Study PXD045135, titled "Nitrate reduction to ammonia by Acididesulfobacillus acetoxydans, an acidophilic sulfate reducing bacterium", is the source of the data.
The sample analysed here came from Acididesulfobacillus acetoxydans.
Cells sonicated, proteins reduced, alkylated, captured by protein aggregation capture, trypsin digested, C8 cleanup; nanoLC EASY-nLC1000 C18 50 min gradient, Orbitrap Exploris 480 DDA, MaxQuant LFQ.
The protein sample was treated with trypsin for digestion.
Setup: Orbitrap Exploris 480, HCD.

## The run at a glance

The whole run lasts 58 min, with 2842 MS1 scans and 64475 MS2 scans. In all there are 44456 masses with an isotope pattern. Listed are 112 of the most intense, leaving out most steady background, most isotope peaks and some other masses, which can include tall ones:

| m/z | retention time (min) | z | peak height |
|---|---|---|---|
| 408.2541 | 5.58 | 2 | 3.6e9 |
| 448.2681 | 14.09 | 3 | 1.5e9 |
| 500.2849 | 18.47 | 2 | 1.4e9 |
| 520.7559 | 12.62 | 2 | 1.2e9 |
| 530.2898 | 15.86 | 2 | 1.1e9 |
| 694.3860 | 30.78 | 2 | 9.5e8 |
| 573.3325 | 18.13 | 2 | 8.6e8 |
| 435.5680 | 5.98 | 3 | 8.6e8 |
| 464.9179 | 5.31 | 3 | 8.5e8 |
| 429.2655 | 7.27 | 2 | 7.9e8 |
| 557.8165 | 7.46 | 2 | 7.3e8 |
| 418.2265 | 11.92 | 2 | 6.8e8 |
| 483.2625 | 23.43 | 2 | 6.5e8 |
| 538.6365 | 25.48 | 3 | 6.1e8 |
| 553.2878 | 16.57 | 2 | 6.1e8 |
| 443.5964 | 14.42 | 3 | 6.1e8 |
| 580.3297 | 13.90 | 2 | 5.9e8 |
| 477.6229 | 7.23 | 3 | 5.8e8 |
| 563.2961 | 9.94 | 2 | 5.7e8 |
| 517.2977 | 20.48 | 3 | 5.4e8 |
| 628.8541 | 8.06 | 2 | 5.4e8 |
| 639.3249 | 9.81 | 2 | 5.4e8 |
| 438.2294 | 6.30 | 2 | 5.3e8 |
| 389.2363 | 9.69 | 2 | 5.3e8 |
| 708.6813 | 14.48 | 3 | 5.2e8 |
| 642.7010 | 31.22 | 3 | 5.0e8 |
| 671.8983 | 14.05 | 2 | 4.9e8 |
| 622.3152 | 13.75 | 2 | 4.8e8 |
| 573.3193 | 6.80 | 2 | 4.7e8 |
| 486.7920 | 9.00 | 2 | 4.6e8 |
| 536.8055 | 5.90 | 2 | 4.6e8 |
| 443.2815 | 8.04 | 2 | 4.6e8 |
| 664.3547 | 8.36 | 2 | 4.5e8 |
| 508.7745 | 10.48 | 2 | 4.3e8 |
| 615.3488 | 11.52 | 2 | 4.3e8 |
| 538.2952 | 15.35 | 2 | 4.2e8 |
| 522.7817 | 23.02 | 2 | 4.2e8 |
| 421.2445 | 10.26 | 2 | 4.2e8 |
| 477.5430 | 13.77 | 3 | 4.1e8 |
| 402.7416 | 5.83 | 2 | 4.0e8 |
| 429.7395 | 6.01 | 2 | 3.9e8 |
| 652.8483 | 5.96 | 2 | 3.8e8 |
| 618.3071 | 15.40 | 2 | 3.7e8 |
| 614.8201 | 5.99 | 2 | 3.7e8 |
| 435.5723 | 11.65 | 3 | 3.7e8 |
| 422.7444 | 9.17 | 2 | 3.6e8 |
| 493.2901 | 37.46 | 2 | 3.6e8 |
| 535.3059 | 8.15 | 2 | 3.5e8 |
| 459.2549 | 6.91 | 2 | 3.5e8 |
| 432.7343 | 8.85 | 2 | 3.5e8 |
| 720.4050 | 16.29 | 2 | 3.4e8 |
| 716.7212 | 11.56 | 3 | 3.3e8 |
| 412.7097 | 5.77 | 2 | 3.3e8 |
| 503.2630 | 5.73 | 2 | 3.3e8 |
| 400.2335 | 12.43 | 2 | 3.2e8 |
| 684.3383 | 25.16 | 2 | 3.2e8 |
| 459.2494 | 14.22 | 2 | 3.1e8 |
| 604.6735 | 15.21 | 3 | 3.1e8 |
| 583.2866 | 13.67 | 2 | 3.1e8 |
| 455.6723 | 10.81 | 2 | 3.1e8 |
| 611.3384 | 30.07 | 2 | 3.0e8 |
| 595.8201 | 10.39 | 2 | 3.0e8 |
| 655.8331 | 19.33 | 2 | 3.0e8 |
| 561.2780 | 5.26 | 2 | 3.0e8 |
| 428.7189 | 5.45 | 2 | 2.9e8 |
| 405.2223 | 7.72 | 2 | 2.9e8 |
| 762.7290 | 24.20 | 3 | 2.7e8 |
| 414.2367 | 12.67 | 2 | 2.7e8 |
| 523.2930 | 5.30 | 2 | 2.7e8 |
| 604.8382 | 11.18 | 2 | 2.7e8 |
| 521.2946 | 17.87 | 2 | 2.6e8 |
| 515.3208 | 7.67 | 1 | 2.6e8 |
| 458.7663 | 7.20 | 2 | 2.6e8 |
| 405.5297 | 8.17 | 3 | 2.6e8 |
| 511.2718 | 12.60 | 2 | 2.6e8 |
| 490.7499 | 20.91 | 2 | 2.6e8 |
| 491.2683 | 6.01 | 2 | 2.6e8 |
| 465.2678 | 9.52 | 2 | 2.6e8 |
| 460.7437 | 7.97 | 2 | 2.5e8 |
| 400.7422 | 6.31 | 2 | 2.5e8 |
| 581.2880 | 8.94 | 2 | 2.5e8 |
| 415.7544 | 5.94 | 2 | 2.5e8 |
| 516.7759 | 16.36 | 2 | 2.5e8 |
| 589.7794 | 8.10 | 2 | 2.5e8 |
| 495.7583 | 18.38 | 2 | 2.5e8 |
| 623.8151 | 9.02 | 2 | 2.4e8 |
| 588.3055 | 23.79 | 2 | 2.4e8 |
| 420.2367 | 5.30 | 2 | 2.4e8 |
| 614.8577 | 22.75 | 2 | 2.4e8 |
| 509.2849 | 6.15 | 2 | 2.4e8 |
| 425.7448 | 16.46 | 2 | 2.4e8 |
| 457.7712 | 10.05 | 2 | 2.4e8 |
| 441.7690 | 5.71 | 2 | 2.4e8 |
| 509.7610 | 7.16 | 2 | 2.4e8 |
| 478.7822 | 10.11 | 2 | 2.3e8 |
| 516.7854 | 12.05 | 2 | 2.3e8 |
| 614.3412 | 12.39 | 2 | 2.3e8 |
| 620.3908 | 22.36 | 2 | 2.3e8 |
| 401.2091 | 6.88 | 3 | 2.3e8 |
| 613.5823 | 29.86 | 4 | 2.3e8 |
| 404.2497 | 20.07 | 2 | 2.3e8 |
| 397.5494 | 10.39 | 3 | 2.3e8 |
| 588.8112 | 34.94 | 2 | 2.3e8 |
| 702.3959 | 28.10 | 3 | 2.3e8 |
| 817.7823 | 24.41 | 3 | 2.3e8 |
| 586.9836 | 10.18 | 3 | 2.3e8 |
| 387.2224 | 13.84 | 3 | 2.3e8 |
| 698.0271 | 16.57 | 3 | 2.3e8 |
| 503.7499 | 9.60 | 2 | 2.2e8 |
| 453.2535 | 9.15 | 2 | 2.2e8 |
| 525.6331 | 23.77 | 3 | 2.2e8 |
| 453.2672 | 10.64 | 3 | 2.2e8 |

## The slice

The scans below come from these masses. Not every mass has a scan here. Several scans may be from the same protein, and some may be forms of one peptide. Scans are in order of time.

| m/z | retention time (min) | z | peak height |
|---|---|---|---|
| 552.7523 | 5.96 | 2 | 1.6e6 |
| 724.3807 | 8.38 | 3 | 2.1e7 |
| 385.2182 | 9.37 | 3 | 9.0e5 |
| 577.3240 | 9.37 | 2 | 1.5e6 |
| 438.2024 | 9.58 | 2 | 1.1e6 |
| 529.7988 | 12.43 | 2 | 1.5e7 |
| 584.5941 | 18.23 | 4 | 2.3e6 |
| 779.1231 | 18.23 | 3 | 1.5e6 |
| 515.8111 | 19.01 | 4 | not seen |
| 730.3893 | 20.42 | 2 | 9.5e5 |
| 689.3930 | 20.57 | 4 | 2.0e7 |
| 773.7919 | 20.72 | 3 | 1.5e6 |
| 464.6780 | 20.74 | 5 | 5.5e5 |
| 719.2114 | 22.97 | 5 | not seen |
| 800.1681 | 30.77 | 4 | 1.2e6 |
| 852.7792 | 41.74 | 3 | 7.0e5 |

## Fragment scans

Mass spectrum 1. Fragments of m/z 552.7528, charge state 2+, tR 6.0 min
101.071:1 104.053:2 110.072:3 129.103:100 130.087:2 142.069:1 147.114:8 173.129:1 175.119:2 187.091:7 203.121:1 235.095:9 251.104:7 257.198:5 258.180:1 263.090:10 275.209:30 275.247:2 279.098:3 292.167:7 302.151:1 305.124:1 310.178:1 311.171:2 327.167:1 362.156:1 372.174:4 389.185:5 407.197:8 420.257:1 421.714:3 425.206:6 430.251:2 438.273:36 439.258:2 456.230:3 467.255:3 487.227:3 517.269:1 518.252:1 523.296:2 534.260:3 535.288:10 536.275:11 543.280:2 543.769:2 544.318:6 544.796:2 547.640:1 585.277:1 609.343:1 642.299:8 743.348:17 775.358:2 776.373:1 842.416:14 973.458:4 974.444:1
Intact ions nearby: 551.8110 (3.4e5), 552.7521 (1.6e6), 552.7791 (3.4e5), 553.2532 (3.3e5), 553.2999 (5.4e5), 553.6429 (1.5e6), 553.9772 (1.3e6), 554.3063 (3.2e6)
Best match: MMVTGEHSGR (near certain)
Source protein: Uncharacterized protein (DEACI_2487, A0A8S0Y3J8)
Fragment matches: 743.35 y7, 842.42 y8, 263.09 b2, 235.10 a2, 642.30 y6, 389.19 int. MVTG, 973.46 y9, 372.17 y7++, 421.71 y8++, 110.07 Imm-H, 487.23 y9++, 456.23 y4, 104.05 Imm-M, 175.12 y1, 302.15 y3-NH3, 362.16 b3, 585.28 y5

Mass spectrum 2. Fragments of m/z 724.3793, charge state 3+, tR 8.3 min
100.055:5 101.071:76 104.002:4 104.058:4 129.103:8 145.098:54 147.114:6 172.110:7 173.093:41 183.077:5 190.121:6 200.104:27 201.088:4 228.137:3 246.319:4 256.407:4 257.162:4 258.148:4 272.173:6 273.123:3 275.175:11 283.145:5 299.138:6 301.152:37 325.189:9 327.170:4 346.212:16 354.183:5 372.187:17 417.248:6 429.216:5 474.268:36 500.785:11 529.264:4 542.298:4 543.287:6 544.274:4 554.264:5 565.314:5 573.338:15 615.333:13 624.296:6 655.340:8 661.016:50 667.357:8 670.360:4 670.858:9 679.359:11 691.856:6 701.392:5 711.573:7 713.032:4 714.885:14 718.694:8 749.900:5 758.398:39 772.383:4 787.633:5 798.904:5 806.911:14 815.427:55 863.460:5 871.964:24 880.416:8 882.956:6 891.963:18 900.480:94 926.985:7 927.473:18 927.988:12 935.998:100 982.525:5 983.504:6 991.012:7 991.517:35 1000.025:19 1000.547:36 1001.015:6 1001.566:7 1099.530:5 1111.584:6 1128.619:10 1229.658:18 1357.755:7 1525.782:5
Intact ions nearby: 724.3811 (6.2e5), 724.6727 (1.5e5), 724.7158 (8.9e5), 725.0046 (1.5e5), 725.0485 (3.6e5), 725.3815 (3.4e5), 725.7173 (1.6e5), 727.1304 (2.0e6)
Best match: TAQAGLNSAQTQGKNQVGAAQK (near certain)
Source protein: Efflux transporter, RND family, MFP subunit (DEACI_0228, A0A8S0WDV8)
Fragment matches: 936.00 y19++, 900.48 y18++, 101.07 Imm-Q, 815.43 y8, 145.10 a2, 173.09 b2, 758.40 y15++, 301.15 b3, 1000.55 y10, 474.27 y5, 991.52 y20-NH3++, 200.10 int. AQ, 871.96 y17++, 1000.03 y20++, 927.47 y19-NH3++, 1229.66 y12, 891.96 y18-NH3++, 372.19 b4, 346.21 y3, 573.34 y6, 714.89 y14++, 806.91 y16-NH3++, 615.33 y12++, 500.79 y10++, 679.36 y13++, 275.18 y2, 1128.62 y11, 670.86 y13-NH3++, 129.10 y1-H2O, 718.69 prec-NH3+++, 926.99 y19-H2O++, 172.11 int. AQ-CO, 991.01 y20-H2O++, 417.25 y4, 147.11 y1, 1111.58 y11-NH3, 863.46 y17-NH3++, 429.22 b5, 701.39 y7, 354.18 b4-H2O, 283.15 b3-H2O, 258.15 y2-NH3, 670.36 y13-H2O++, 542.30 b6, 257.16 y2-H2O, 228.14 int. LN

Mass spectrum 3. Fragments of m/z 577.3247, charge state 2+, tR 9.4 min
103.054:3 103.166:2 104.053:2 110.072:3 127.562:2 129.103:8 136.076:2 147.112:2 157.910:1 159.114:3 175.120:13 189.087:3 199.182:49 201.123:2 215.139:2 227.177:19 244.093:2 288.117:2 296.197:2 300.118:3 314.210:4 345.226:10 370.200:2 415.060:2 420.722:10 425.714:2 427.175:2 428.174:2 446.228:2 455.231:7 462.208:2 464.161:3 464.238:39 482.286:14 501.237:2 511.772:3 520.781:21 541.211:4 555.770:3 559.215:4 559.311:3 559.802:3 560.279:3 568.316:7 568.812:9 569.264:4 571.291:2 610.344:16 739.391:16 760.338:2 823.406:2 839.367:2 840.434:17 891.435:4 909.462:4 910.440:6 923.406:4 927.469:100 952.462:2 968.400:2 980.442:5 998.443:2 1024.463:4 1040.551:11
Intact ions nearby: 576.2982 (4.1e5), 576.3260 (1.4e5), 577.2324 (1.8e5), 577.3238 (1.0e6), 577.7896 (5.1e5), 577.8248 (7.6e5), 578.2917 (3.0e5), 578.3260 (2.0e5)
Best match: LLSTEQHGLR (near certain)
Source protein: Heat-inducible transcription repressor HrcA (hrcA, A0A8S0WKH8)
Fragment matches: 927.47 y8, 199.18 a2, 464.24 y8++, 520.78 y9++, 227.18 b2, 840.43 y7, 610.34 y5, 739.39 y6, 482.29 y4, 175.12 y1, 1040.55 y9, 420.72 y7++, 345.23 y3, 568.81 prec-NH3++, 568.32 prec-H2O++, 455.23 y8-H2O++, 910.44 y8-NH3, 909.46 y8-H2O, 314.21 b3, 110.07 Imm-H, 511.77 y9-H2O++, 189.09 int. ST, 823.41 y7-NH3, 370.20 y6++, 296.20 b3-H2O, 201.12 int. LS

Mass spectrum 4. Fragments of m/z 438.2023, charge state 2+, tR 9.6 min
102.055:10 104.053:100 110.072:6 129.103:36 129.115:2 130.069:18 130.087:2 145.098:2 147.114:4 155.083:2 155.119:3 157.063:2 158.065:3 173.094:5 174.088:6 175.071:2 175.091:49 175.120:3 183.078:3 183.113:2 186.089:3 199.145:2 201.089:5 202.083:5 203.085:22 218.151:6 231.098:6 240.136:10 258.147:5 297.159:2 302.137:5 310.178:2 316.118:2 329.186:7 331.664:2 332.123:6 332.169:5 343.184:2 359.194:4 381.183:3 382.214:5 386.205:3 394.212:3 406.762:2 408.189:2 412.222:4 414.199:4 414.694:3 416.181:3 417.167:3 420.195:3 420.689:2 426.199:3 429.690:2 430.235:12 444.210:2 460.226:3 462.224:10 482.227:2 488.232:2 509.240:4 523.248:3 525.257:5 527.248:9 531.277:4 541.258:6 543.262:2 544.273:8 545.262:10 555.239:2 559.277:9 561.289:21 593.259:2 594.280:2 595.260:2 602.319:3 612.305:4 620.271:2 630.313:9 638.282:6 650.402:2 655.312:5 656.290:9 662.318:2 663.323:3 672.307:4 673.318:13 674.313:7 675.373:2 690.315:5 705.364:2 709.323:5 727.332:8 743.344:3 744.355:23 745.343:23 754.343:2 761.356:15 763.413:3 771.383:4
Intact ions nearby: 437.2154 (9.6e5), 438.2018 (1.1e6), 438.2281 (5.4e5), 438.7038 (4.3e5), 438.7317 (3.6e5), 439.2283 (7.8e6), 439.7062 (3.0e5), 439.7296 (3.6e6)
Best match: AMETGGE(-18.01)AK (likely); or AMET(-18.01)GGEAK (long shot)
Source protein: Hydrogenase-4 transcriptional activator (DEACI_1318, A0A8S0Y2D6)
Fragment matches (first sequence): 104.05 Imm-M, 175.09 a2, 129.10 y1-H2O, 203.09 b2, 673.32 y7, 102.06 Imm-E, 527.25 y6-NH3, 656.29 y7-NH3, 544.27 y6, 329.19 y3, 218.15 y2, 655.31 y7-H2O, 147.11 y1, 426.20 y5-NH3, 386.21 y4, 130.09 y1-NH3, 429.69 prec-NH3++

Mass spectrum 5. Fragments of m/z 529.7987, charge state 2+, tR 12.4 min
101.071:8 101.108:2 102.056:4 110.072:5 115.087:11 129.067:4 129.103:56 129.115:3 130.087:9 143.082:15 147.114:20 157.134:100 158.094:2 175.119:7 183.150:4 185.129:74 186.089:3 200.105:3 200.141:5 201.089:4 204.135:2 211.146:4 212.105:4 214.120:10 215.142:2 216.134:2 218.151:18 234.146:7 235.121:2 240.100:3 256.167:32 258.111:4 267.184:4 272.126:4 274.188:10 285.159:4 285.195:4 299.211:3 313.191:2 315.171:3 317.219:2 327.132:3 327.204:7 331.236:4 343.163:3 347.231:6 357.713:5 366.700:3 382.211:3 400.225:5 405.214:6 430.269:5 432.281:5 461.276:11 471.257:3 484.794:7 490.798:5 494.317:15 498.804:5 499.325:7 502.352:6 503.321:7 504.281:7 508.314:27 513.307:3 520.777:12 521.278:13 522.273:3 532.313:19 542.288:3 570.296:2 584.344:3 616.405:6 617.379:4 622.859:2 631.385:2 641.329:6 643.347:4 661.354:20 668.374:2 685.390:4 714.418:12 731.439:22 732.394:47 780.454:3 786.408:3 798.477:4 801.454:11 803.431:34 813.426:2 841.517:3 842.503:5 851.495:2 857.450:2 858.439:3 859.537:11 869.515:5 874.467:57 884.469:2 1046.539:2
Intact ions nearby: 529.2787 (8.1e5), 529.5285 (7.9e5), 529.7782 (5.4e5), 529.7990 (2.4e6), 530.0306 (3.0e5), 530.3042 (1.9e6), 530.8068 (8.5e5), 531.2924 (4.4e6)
Best match: ALAAAEANLSK (near certain)
Source protein: Efflux transporter, RND family, MFP subunit (DEACI_0228, A0A8S0WDV8)
Fragment matches: 157.13 a2, 185.13 b2, 874.47 y9, 129.10 y1-H2O, 732.39 y7, 803.43 y8, 256.17 b3, 147.11 y1, 661.35 y6, 532.31 y5, 143.08 int. AA, 461.28 y4, 115.09 int. AA-CO, 214.12 int. AAA, 130.09 y1-NH3, 327.20 b4, 234.15 y2, 347.23 y3, 643.35 y6-H2O, 272.13 int. AAE, 102.06 Imm-E, 201.09 int. AE, 299.21 a4, 366.70 y7++, 343.16 int. AAAE, 786.41 y8-NH3, 186.09 int. AN, 101.11 Imm-K, 158.09 int. AN-CO, 216.13 y2-H2O

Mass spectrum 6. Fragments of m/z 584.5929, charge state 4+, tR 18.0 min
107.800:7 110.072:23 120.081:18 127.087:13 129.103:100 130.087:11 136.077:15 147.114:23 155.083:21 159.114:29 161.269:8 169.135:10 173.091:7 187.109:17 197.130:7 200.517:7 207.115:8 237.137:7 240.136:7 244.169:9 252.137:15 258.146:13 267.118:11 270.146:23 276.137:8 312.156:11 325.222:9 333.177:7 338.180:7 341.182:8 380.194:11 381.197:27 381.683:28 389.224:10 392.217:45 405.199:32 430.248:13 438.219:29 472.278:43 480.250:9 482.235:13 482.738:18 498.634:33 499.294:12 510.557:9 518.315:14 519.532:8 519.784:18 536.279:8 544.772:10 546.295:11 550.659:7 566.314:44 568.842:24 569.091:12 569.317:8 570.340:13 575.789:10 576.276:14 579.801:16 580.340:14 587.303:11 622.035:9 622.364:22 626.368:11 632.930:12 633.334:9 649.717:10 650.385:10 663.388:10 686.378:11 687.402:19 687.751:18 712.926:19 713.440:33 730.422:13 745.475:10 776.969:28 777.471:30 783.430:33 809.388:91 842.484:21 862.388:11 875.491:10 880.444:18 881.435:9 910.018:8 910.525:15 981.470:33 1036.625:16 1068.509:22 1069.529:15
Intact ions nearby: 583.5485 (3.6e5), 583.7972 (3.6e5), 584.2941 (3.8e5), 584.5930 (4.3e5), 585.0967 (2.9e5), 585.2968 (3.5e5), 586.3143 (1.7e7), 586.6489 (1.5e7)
Best match: M(+15.99)KIKPLDDRVLVKPVDPVEK (near certain)
Source protein: Co-chaperonin GroES (groES, A0A8S0X5N0)
Fragment matches: 129.10 y1-H2O, 392.22 y7++, 472.28 y4, 498.63 y13+++, 783.43 y7, 777.47 b13++ iso1, 776.97 b13++, 147.11 y1, 842.48 b7, 687.40 b18+++, 712.93 b12++, 910.53 y16++ iso1, 518.32 b13+++, 580.34 prec-NH3++++, 730.42 b19+++, 258.15 y2-H2O, 587.30 y5, 130.09 y1-NH3, 312.16 int. PVD, 686.38 y6, 649.72 y17+++, 389.22 b3, 663.39 b11++, 622.04 b16+++, 910.02 y16++, 276.14 b2, 550.66 b14+++

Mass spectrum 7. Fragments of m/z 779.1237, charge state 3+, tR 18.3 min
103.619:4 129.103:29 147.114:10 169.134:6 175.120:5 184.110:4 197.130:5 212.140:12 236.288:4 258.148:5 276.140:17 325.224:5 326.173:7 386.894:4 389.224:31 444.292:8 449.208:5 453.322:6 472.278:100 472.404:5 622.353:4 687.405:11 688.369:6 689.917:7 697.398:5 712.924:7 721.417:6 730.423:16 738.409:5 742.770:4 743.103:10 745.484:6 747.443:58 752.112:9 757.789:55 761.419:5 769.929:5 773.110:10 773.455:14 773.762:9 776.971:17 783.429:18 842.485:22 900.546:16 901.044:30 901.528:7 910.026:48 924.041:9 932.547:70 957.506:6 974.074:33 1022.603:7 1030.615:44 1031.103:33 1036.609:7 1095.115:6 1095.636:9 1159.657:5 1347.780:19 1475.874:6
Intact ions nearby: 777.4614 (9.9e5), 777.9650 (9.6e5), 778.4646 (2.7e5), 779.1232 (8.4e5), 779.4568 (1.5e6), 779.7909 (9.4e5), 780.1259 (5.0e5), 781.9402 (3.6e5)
Same neutral mass as scan 6, in a different charge state and at about the same time. The peaks in common include scan 6's b3, b7, b12++, b13++, y1, y4, y7 and y16++.
Best match: M(+15.99)KIKPLDDRVLVKPVDPVEK (near certain)
Source protein: Co-chaperonin GroES (groES, A0A8S0X5N0)
Fragment matches: 472.28 y4, 932.55 b16++, 747.44 y13++, 757.79 prec-CH4SO+++, 910.03 y16++, 1030.62 b18++, 974.07 y17++, 389.22 b3, 129.10 y1-H2O, 842.49 b7, 783.43 y7, 276.14 b2, 776.97 b13++, 773.46 prec-NH3+++, 212.14 b2-CH4SO, 147.11 y1, 924.04 b16-NH3++, 326.17 int. PLD, 712.92 b12++, 453.32 b4-CH4SO, 1475.87 y13-H2O, 957.51 b8, 169.13 int. PV-CO, 325.22 b3-CH4SO, 197.13 int. PV, 258.15 y2-H2O

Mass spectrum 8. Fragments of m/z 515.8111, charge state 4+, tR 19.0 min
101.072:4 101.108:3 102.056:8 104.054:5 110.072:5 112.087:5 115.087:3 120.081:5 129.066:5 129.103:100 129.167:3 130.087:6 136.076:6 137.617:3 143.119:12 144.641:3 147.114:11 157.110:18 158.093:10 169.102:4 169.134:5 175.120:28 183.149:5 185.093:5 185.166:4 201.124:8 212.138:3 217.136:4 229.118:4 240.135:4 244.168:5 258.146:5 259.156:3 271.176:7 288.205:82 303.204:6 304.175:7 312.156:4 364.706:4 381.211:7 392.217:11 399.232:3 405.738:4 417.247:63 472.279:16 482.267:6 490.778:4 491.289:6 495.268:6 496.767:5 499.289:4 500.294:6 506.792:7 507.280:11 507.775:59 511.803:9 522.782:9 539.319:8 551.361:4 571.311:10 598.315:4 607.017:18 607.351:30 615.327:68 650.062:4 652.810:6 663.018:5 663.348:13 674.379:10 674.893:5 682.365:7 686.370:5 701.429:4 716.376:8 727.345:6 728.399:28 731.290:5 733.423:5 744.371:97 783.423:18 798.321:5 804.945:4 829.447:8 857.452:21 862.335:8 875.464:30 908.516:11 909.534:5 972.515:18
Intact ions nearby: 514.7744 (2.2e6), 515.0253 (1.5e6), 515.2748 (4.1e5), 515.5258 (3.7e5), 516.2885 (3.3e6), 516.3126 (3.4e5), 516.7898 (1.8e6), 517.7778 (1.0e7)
Compared with scan 6, the neutral mass is about 275.13 Da lighter. Shared peaks include scan 6's y1, y4, y6, y7 and y7++.
Best match: IKPLDDRVLVKPVDPVEK (likely)
Source protein: Co-chaperonin GroES (groES, A0A8S0X5N0), if the peptide is right
Fragment matches: 129.10 y1-H2O, 607.35 y16+++ iso1, 783.42 y7, 607.02 y16+++, 472.28 y4, 147.11 y1, 392.22 y7++, 102.06 Imm-E, 682.37 b6, 130.09 y1-NH3, 258.15 y2-H2O, 112.09 Imm-R-NH3, 686.37 y6, 804.95 y14++, 101.11 Imm-K
Further peaks fit a co-eluting peptide: RFPVDELR/2 at m/z 516.29, with 175.12 y1, 288.21 y2, 304.18 b2, 417.25 y3, 500.29 b4, 615.33 b5, 744.37 b6, 857.45 b7, 875.46 y7

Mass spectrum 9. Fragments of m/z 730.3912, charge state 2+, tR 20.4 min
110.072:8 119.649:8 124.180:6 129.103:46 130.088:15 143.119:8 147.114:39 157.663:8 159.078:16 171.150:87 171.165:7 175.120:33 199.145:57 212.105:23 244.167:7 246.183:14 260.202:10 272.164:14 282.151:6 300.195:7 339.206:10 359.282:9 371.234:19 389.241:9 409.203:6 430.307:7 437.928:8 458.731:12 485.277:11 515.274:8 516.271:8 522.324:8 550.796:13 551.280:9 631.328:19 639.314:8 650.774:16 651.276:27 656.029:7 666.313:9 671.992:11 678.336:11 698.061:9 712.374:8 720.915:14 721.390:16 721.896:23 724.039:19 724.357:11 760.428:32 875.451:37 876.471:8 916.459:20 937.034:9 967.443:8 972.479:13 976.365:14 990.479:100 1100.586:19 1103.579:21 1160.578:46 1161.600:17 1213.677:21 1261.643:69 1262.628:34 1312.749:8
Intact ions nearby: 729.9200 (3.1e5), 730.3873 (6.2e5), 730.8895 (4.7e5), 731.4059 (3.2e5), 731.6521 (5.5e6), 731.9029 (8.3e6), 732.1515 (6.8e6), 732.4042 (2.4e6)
Best match: VVTGLDDGTNVEIK (near certain)
Source protein: Biotin-lipoyl like (DEACI_0136, A0A8S0X2V0)
Fragment matches: 990.48 y9, 171.15 a2, 1261.64 y12, 199.15 b2, 1160.58 y11, 129.10 y1-H2O, 147.11 y1, 875.45 y8, 760.43 y7, 721.90 prec-H2O++ iso1, 1103.58 y10, 631.33 y12++, 371.23 y3-H2O, 159.08 int. TG, 721.39 prec-H2O++, 130.09 y1-NH3, 272.16 int. TGL, 972.48 b10, 339.21 b4-H2O, 260.20 y2, 389.24 y3, 300.20 b3

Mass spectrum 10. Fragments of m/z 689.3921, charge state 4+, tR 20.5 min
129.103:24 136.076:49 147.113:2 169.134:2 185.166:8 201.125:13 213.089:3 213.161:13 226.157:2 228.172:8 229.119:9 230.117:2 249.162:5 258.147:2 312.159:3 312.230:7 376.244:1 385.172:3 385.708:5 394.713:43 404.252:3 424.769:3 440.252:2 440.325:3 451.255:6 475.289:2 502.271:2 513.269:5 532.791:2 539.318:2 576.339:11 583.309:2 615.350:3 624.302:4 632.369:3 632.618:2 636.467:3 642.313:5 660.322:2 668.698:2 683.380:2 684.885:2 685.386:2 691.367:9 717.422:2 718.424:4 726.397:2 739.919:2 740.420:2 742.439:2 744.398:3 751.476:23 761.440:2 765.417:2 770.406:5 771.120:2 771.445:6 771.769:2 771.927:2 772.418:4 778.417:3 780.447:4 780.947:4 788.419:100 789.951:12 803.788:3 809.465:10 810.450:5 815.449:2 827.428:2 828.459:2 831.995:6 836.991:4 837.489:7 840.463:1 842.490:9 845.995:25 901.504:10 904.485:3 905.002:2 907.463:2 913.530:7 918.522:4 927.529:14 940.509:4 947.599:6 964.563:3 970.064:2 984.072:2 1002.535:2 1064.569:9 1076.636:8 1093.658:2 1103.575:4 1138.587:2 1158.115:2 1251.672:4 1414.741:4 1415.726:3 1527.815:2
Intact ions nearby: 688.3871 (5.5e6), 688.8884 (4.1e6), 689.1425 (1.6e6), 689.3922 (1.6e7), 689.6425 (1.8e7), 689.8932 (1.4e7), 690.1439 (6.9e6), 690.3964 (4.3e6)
Best match: VLVKPVDPVEKTQSGIYLPDTAKEK (near certain)
Source protein: Co-chaperonin GroES (groES, A0A8S0X5N0)
Fragment matches: 788.42 y7, 136.08 Imm-Y, 394.71 y7++, 846.00 b16++, 129.10 y1-H2O, 751.48 b7, 927.53 b17++, 213.16 b2, 201.13 int. VE-CO, 576.34 y5, 901.50 y8, 691.37 y6, 1064.57 y9, 229.12 int. VE, 228.17 int. VK, 1076.64 b10, 185.17 a2, 837.49 b16-NH3++, 312.23 b3, 947.60 b9, 451.26 y8++, 642.31 int. PDTAKE, 770.41 y7-H2O, 385.71 y7-H2O++, 513.27 int. PDTAK, 836.99 b16-H2O++, 772.42 y21+++, 780.95 b15-NH3++, 918.52 b17-H2O++, 780.45 b15-H2O++, 440.33 b4, 904.49 y16++, 404.25 y3, 213.09 int. DP, 424.77 b8++, 312.16 int. PVD, 385.17 int. PDTA, 475.29 y4, 683.38 int. PVEKTQ, 984.07 b18++, 1002.54 y18++, 668.70 y18+++, 230.12 int. TQ, 147.11 y1, 440.25 int. KPVD, 258.15 y2-H2O, 717.42 b13++, 1158.12 y21++, 532.79 y9++, 226.16 int. KP, 684.89 prec-H2O++++, 376.24 b7++

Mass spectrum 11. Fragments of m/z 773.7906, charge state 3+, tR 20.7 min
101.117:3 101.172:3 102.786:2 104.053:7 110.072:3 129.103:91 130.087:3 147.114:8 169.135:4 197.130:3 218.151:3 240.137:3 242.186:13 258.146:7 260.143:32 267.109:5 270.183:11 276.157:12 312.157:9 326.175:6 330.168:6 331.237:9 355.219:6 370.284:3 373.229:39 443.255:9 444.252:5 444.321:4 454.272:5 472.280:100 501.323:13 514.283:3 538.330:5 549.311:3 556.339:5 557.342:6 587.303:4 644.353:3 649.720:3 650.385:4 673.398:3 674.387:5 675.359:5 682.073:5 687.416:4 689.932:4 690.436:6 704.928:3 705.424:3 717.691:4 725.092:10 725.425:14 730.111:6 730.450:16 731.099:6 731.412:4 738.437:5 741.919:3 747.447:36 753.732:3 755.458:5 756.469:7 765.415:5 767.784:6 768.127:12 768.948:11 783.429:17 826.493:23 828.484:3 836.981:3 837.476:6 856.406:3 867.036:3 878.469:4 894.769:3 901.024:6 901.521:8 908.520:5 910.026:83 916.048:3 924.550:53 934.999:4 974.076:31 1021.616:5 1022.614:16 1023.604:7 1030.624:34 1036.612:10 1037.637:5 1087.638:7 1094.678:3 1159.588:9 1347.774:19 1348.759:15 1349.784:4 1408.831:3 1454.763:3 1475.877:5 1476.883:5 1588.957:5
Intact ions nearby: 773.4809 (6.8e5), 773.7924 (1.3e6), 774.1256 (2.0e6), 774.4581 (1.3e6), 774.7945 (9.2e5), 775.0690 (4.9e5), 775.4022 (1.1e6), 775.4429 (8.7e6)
Relative to scan 6, the neutral mass is about 15.99 Da lighter. Shared peaks include scan 6's y1, y4, y5, y7, y16++ and y17+++. Shifted by that mass, divided by the ion's charge: scan 6's b2 to 260.14, b3 to 373.23, b7 to 826.49, b12++ to 704.93.
Best match: MKIKPLDDRVLVKPVDPVEK (near certain)
Source protein: Co-chaperonin GroES (groES, A0A8S0X5N0)
Fragment matches: 472.28 y4, 129.10 y1-H2O, 910.03 y16++, 924.55 b16++, 373.23 b3, 747.45 y13++, 1030.62 y18++, 260.14 b2, 974.08 y17++, 826.49 b7, 783.43 y7, 1022.61 b18++, 730.45 y19+++ iso1, 242.19 int. KI, 501.32 b4, 276.16 y2, 768.13 prec-NH3+++, 312.16 int. PVD, 147.11 y1, 901.52 y16-NH3++, 258.15 y2-H2O, 104.05 Imm-M, 901.02 y16-H2O++, 730.11 y19+++, 690.44 y12++ iso1, 355.22 b3-H2O, 767.78 prec-H2O+++, 326.18 int. PLD, 1476.88 y13-H2O iso1, 454.27 y4-H2O, 738.44 y13-H2O++, 1021.62 y18-H2O++, 765.42 y7-H2O, 1475.88 y13-H2O, 687.42 y18+++, 169.14 int. PV-CO, 689.93 y12++, 587.30 y5, 197.13 int. PV, 649.72 y17+++, 916.05 b16-NH3++, 867.04 b15++, 549.31 b9++, 705.42 b12++ iso1, 1408.83 b12, 1094.68 y19++, 704.93 b12++, 370.28 int. KIK, 130.09 y1-NH3

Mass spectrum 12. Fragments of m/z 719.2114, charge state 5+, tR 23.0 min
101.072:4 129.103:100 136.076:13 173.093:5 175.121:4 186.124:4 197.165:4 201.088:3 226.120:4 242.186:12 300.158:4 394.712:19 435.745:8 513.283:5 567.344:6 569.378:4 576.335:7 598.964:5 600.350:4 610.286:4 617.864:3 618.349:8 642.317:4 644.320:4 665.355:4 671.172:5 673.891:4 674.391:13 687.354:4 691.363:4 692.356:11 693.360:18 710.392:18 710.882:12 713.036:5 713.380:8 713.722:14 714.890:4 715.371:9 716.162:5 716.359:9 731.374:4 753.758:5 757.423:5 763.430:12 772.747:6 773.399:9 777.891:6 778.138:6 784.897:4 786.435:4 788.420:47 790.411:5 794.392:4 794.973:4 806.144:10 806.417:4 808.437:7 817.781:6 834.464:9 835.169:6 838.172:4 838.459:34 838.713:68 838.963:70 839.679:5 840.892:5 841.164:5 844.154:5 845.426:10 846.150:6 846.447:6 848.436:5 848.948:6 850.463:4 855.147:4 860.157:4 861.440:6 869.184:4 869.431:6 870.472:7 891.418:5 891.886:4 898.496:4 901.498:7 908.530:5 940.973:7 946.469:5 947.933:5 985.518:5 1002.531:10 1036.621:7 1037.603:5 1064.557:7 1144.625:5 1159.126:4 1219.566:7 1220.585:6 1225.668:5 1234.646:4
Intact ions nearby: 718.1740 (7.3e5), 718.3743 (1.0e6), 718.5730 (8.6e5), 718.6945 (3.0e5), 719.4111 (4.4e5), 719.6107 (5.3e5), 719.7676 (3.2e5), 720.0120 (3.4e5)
Compared with scan 10, the neutral mass is about 837.48 Da heavier. The peaks in common include that scan's y5, y6, y7, y7++, y8, y9 and y18++. Shifted by that mass, divided by the ion's charge: that scan's b7++ to 794.97 (b14++ here).
Best match: IKPLDDRVLVKPVDPVEKTQSGIYLPDTAKEK (very likely)
Source protein: Co-chaperonin GroES (groES, A0A8S0X5N0)
Fragment matches: 129.10 y1-H2O, 788.42 y7, 394.71 y7++, 136.08 Imm-Y, 242.19 b2, 1002.53 y18++, 901.50 y8, 576.34 y5, 1064.56 y9, 567.34 b5, 794.97 b14++, 691.36 y6, 665.36 b6-NH3, 1234.65 y11, 101.07 Imm-Q

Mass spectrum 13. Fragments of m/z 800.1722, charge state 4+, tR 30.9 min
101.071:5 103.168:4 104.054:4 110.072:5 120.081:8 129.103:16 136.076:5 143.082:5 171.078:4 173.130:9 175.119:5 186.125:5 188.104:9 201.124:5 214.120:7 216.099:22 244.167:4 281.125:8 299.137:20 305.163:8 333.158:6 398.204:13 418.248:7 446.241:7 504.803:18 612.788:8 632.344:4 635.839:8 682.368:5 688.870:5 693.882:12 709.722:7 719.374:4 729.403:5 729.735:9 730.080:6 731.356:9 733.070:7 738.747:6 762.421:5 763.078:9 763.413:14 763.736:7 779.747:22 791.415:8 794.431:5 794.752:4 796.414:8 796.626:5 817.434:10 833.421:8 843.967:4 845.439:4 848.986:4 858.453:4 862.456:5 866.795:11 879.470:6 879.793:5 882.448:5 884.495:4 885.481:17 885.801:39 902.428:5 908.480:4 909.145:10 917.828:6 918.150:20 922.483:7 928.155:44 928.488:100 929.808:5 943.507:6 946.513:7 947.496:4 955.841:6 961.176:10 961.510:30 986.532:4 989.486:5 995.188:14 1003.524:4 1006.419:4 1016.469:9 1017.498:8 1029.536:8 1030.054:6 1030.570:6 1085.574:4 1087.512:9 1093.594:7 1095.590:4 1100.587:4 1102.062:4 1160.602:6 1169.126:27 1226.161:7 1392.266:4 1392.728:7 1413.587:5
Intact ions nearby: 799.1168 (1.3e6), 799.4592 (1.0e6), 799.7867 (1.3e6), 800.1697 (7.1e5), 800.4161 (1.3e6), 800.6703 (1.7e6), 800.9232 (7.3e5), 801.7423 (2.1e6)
Best match: AAAGEQTGLTVQNAQAALKTAQAGLNSAQTQGK (very likely); or NTTVGAGFLPAHLRPIAGSLHANGNPWSGER (long shot)
Source protein: Efflux transporter, RND family, MFP subunit (DEACI_0228, A0A8S0WDV8)
Fragment matches (first sequence): 928.49 y9-H2O, 129.10 y1-H2O, 833.42 y8, 946.51 y9, 214.12 b3, 943.51 y19++, 879.47 y18++, 143.08 b2, 882.45 b10-H2O, 186.13 a3, 101.07 Imm-Q, 1003.52 y10, 632.34 y6, 843.97 y17++, 719.37 y7

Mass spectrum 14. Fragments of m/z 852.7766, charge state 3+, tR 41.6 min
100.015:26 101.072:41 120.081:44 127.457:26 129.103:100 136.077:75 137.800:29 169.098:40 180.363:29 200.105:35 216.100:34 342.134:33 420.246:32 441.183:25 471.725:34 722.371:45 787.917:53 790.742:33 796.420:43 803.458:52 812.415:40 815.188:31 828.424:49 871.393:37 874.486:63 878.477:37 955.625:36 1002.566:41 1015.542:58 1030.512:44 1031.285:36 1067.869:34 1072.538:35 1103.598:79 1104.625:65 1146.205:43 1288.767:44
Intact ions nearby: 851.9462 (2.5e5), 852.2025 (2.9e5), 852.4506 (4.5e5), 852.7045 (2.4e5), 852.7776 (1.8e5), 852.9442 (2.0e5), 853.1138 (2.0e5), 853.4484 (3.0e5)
Best match: QNGDASAVQAAQQALTQAQAALTTAK (toss-up)
Source protein: Biotin-lipoyl like (DEACI_0136, A0A8S0X2V0), if the peptide is right
Fragment matches: 129.10 y1-H2O, 1103.60 y11, 874.49 y9, 803.46 y8, 1002.57 y10, 101.07 a1, 871.39 b9, 420.25 y4

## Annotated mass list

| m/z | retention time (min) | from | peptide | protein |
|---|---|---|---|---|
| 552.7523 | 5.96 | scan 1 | MMVTGEHSGR | Uncharacterized protein (A0A8S0Y3J8) |
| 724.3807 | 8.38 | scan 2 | TAQAGLNSAQTQGKNQVGAAQK | Efflux transporter, RND family, MFP subunit (A0A8S0WDV8) |
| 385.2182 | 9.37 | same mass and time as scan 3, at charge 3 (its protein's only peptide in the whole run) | LLSTEQHGLR | hrcA (rests on one peptide) |
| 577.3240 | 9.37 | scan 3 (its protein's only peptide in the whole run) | LLSTEQHGLR | hrcA (rests on one peptide) |
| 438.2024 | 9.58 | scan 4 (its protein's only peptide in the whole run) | AMETGGE(-18.01)AK (site uncertain) | Hydrogenase-4 transcriptional activator (A0A8S0Y2D6) (rests on one peptide) |
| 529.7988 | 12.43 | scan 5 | ALAAAEANLSK | Efflux transporter, RND family, MFP subunit (A0A8S0WDV8) |
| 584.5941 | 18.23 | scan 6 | M(+15.99)KIKPLDDRVLVKPVDPVEK | groES |
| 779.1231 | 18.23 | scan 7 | M(+15.99)KIKPLDDRVLVKPVDPVEK | groES |
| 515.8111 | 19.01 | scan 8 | IKPLDDRVLVKPVDPVEK (uncertain) | groES, if the peptide is right |
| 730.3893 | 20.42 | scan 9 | VVTGLDDGTNVEIK | Biotin-lipoyl like (A0A8S0X2V0) |
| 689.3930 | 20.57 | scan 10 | VLVKPVDPVEKTQSGIYLPDTAKEK | groES |
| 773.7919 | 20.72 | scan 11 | MKIKPLDDRVLVKPVDPVEK | groES |
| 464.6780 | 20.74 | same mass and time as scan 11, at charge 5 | MKIKPLDDRVLVKPVDPVEK | groES |
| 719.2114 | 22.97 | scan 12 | IKPLDDRVLVKPVDPVEKTQSGIYLPDTAKEK | groES |
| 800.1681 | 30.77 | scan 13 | AAAGEQTGLTVQNAQAALKTAQAGLNSAQTQGK | Efflux transporter, RND family, MFP subunit (A0A8S0WDV8) |
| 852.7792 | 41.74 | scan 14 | QNGDASAVQAAQQALTQAQAALTTAK (uncertain) | Biotin-lipoyl like (A0A8S0X2V0), if the peptide is right |

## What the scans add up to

- Scans 2, 5 and 13: 3 peptides of Efflux transporter, RND family, MFP subunit (DEACI_0228, A0A8S0WDV8). These scans cover residues 115-166 of its 595 residues.
- Scans 6, 7, 10, 11 and 12: 3 peptides of Co-chaperonin GroES (groES, A0A8S0X5N0). These scans cover residues 1-34 of its 90 residues. Scan 8 may belong here too.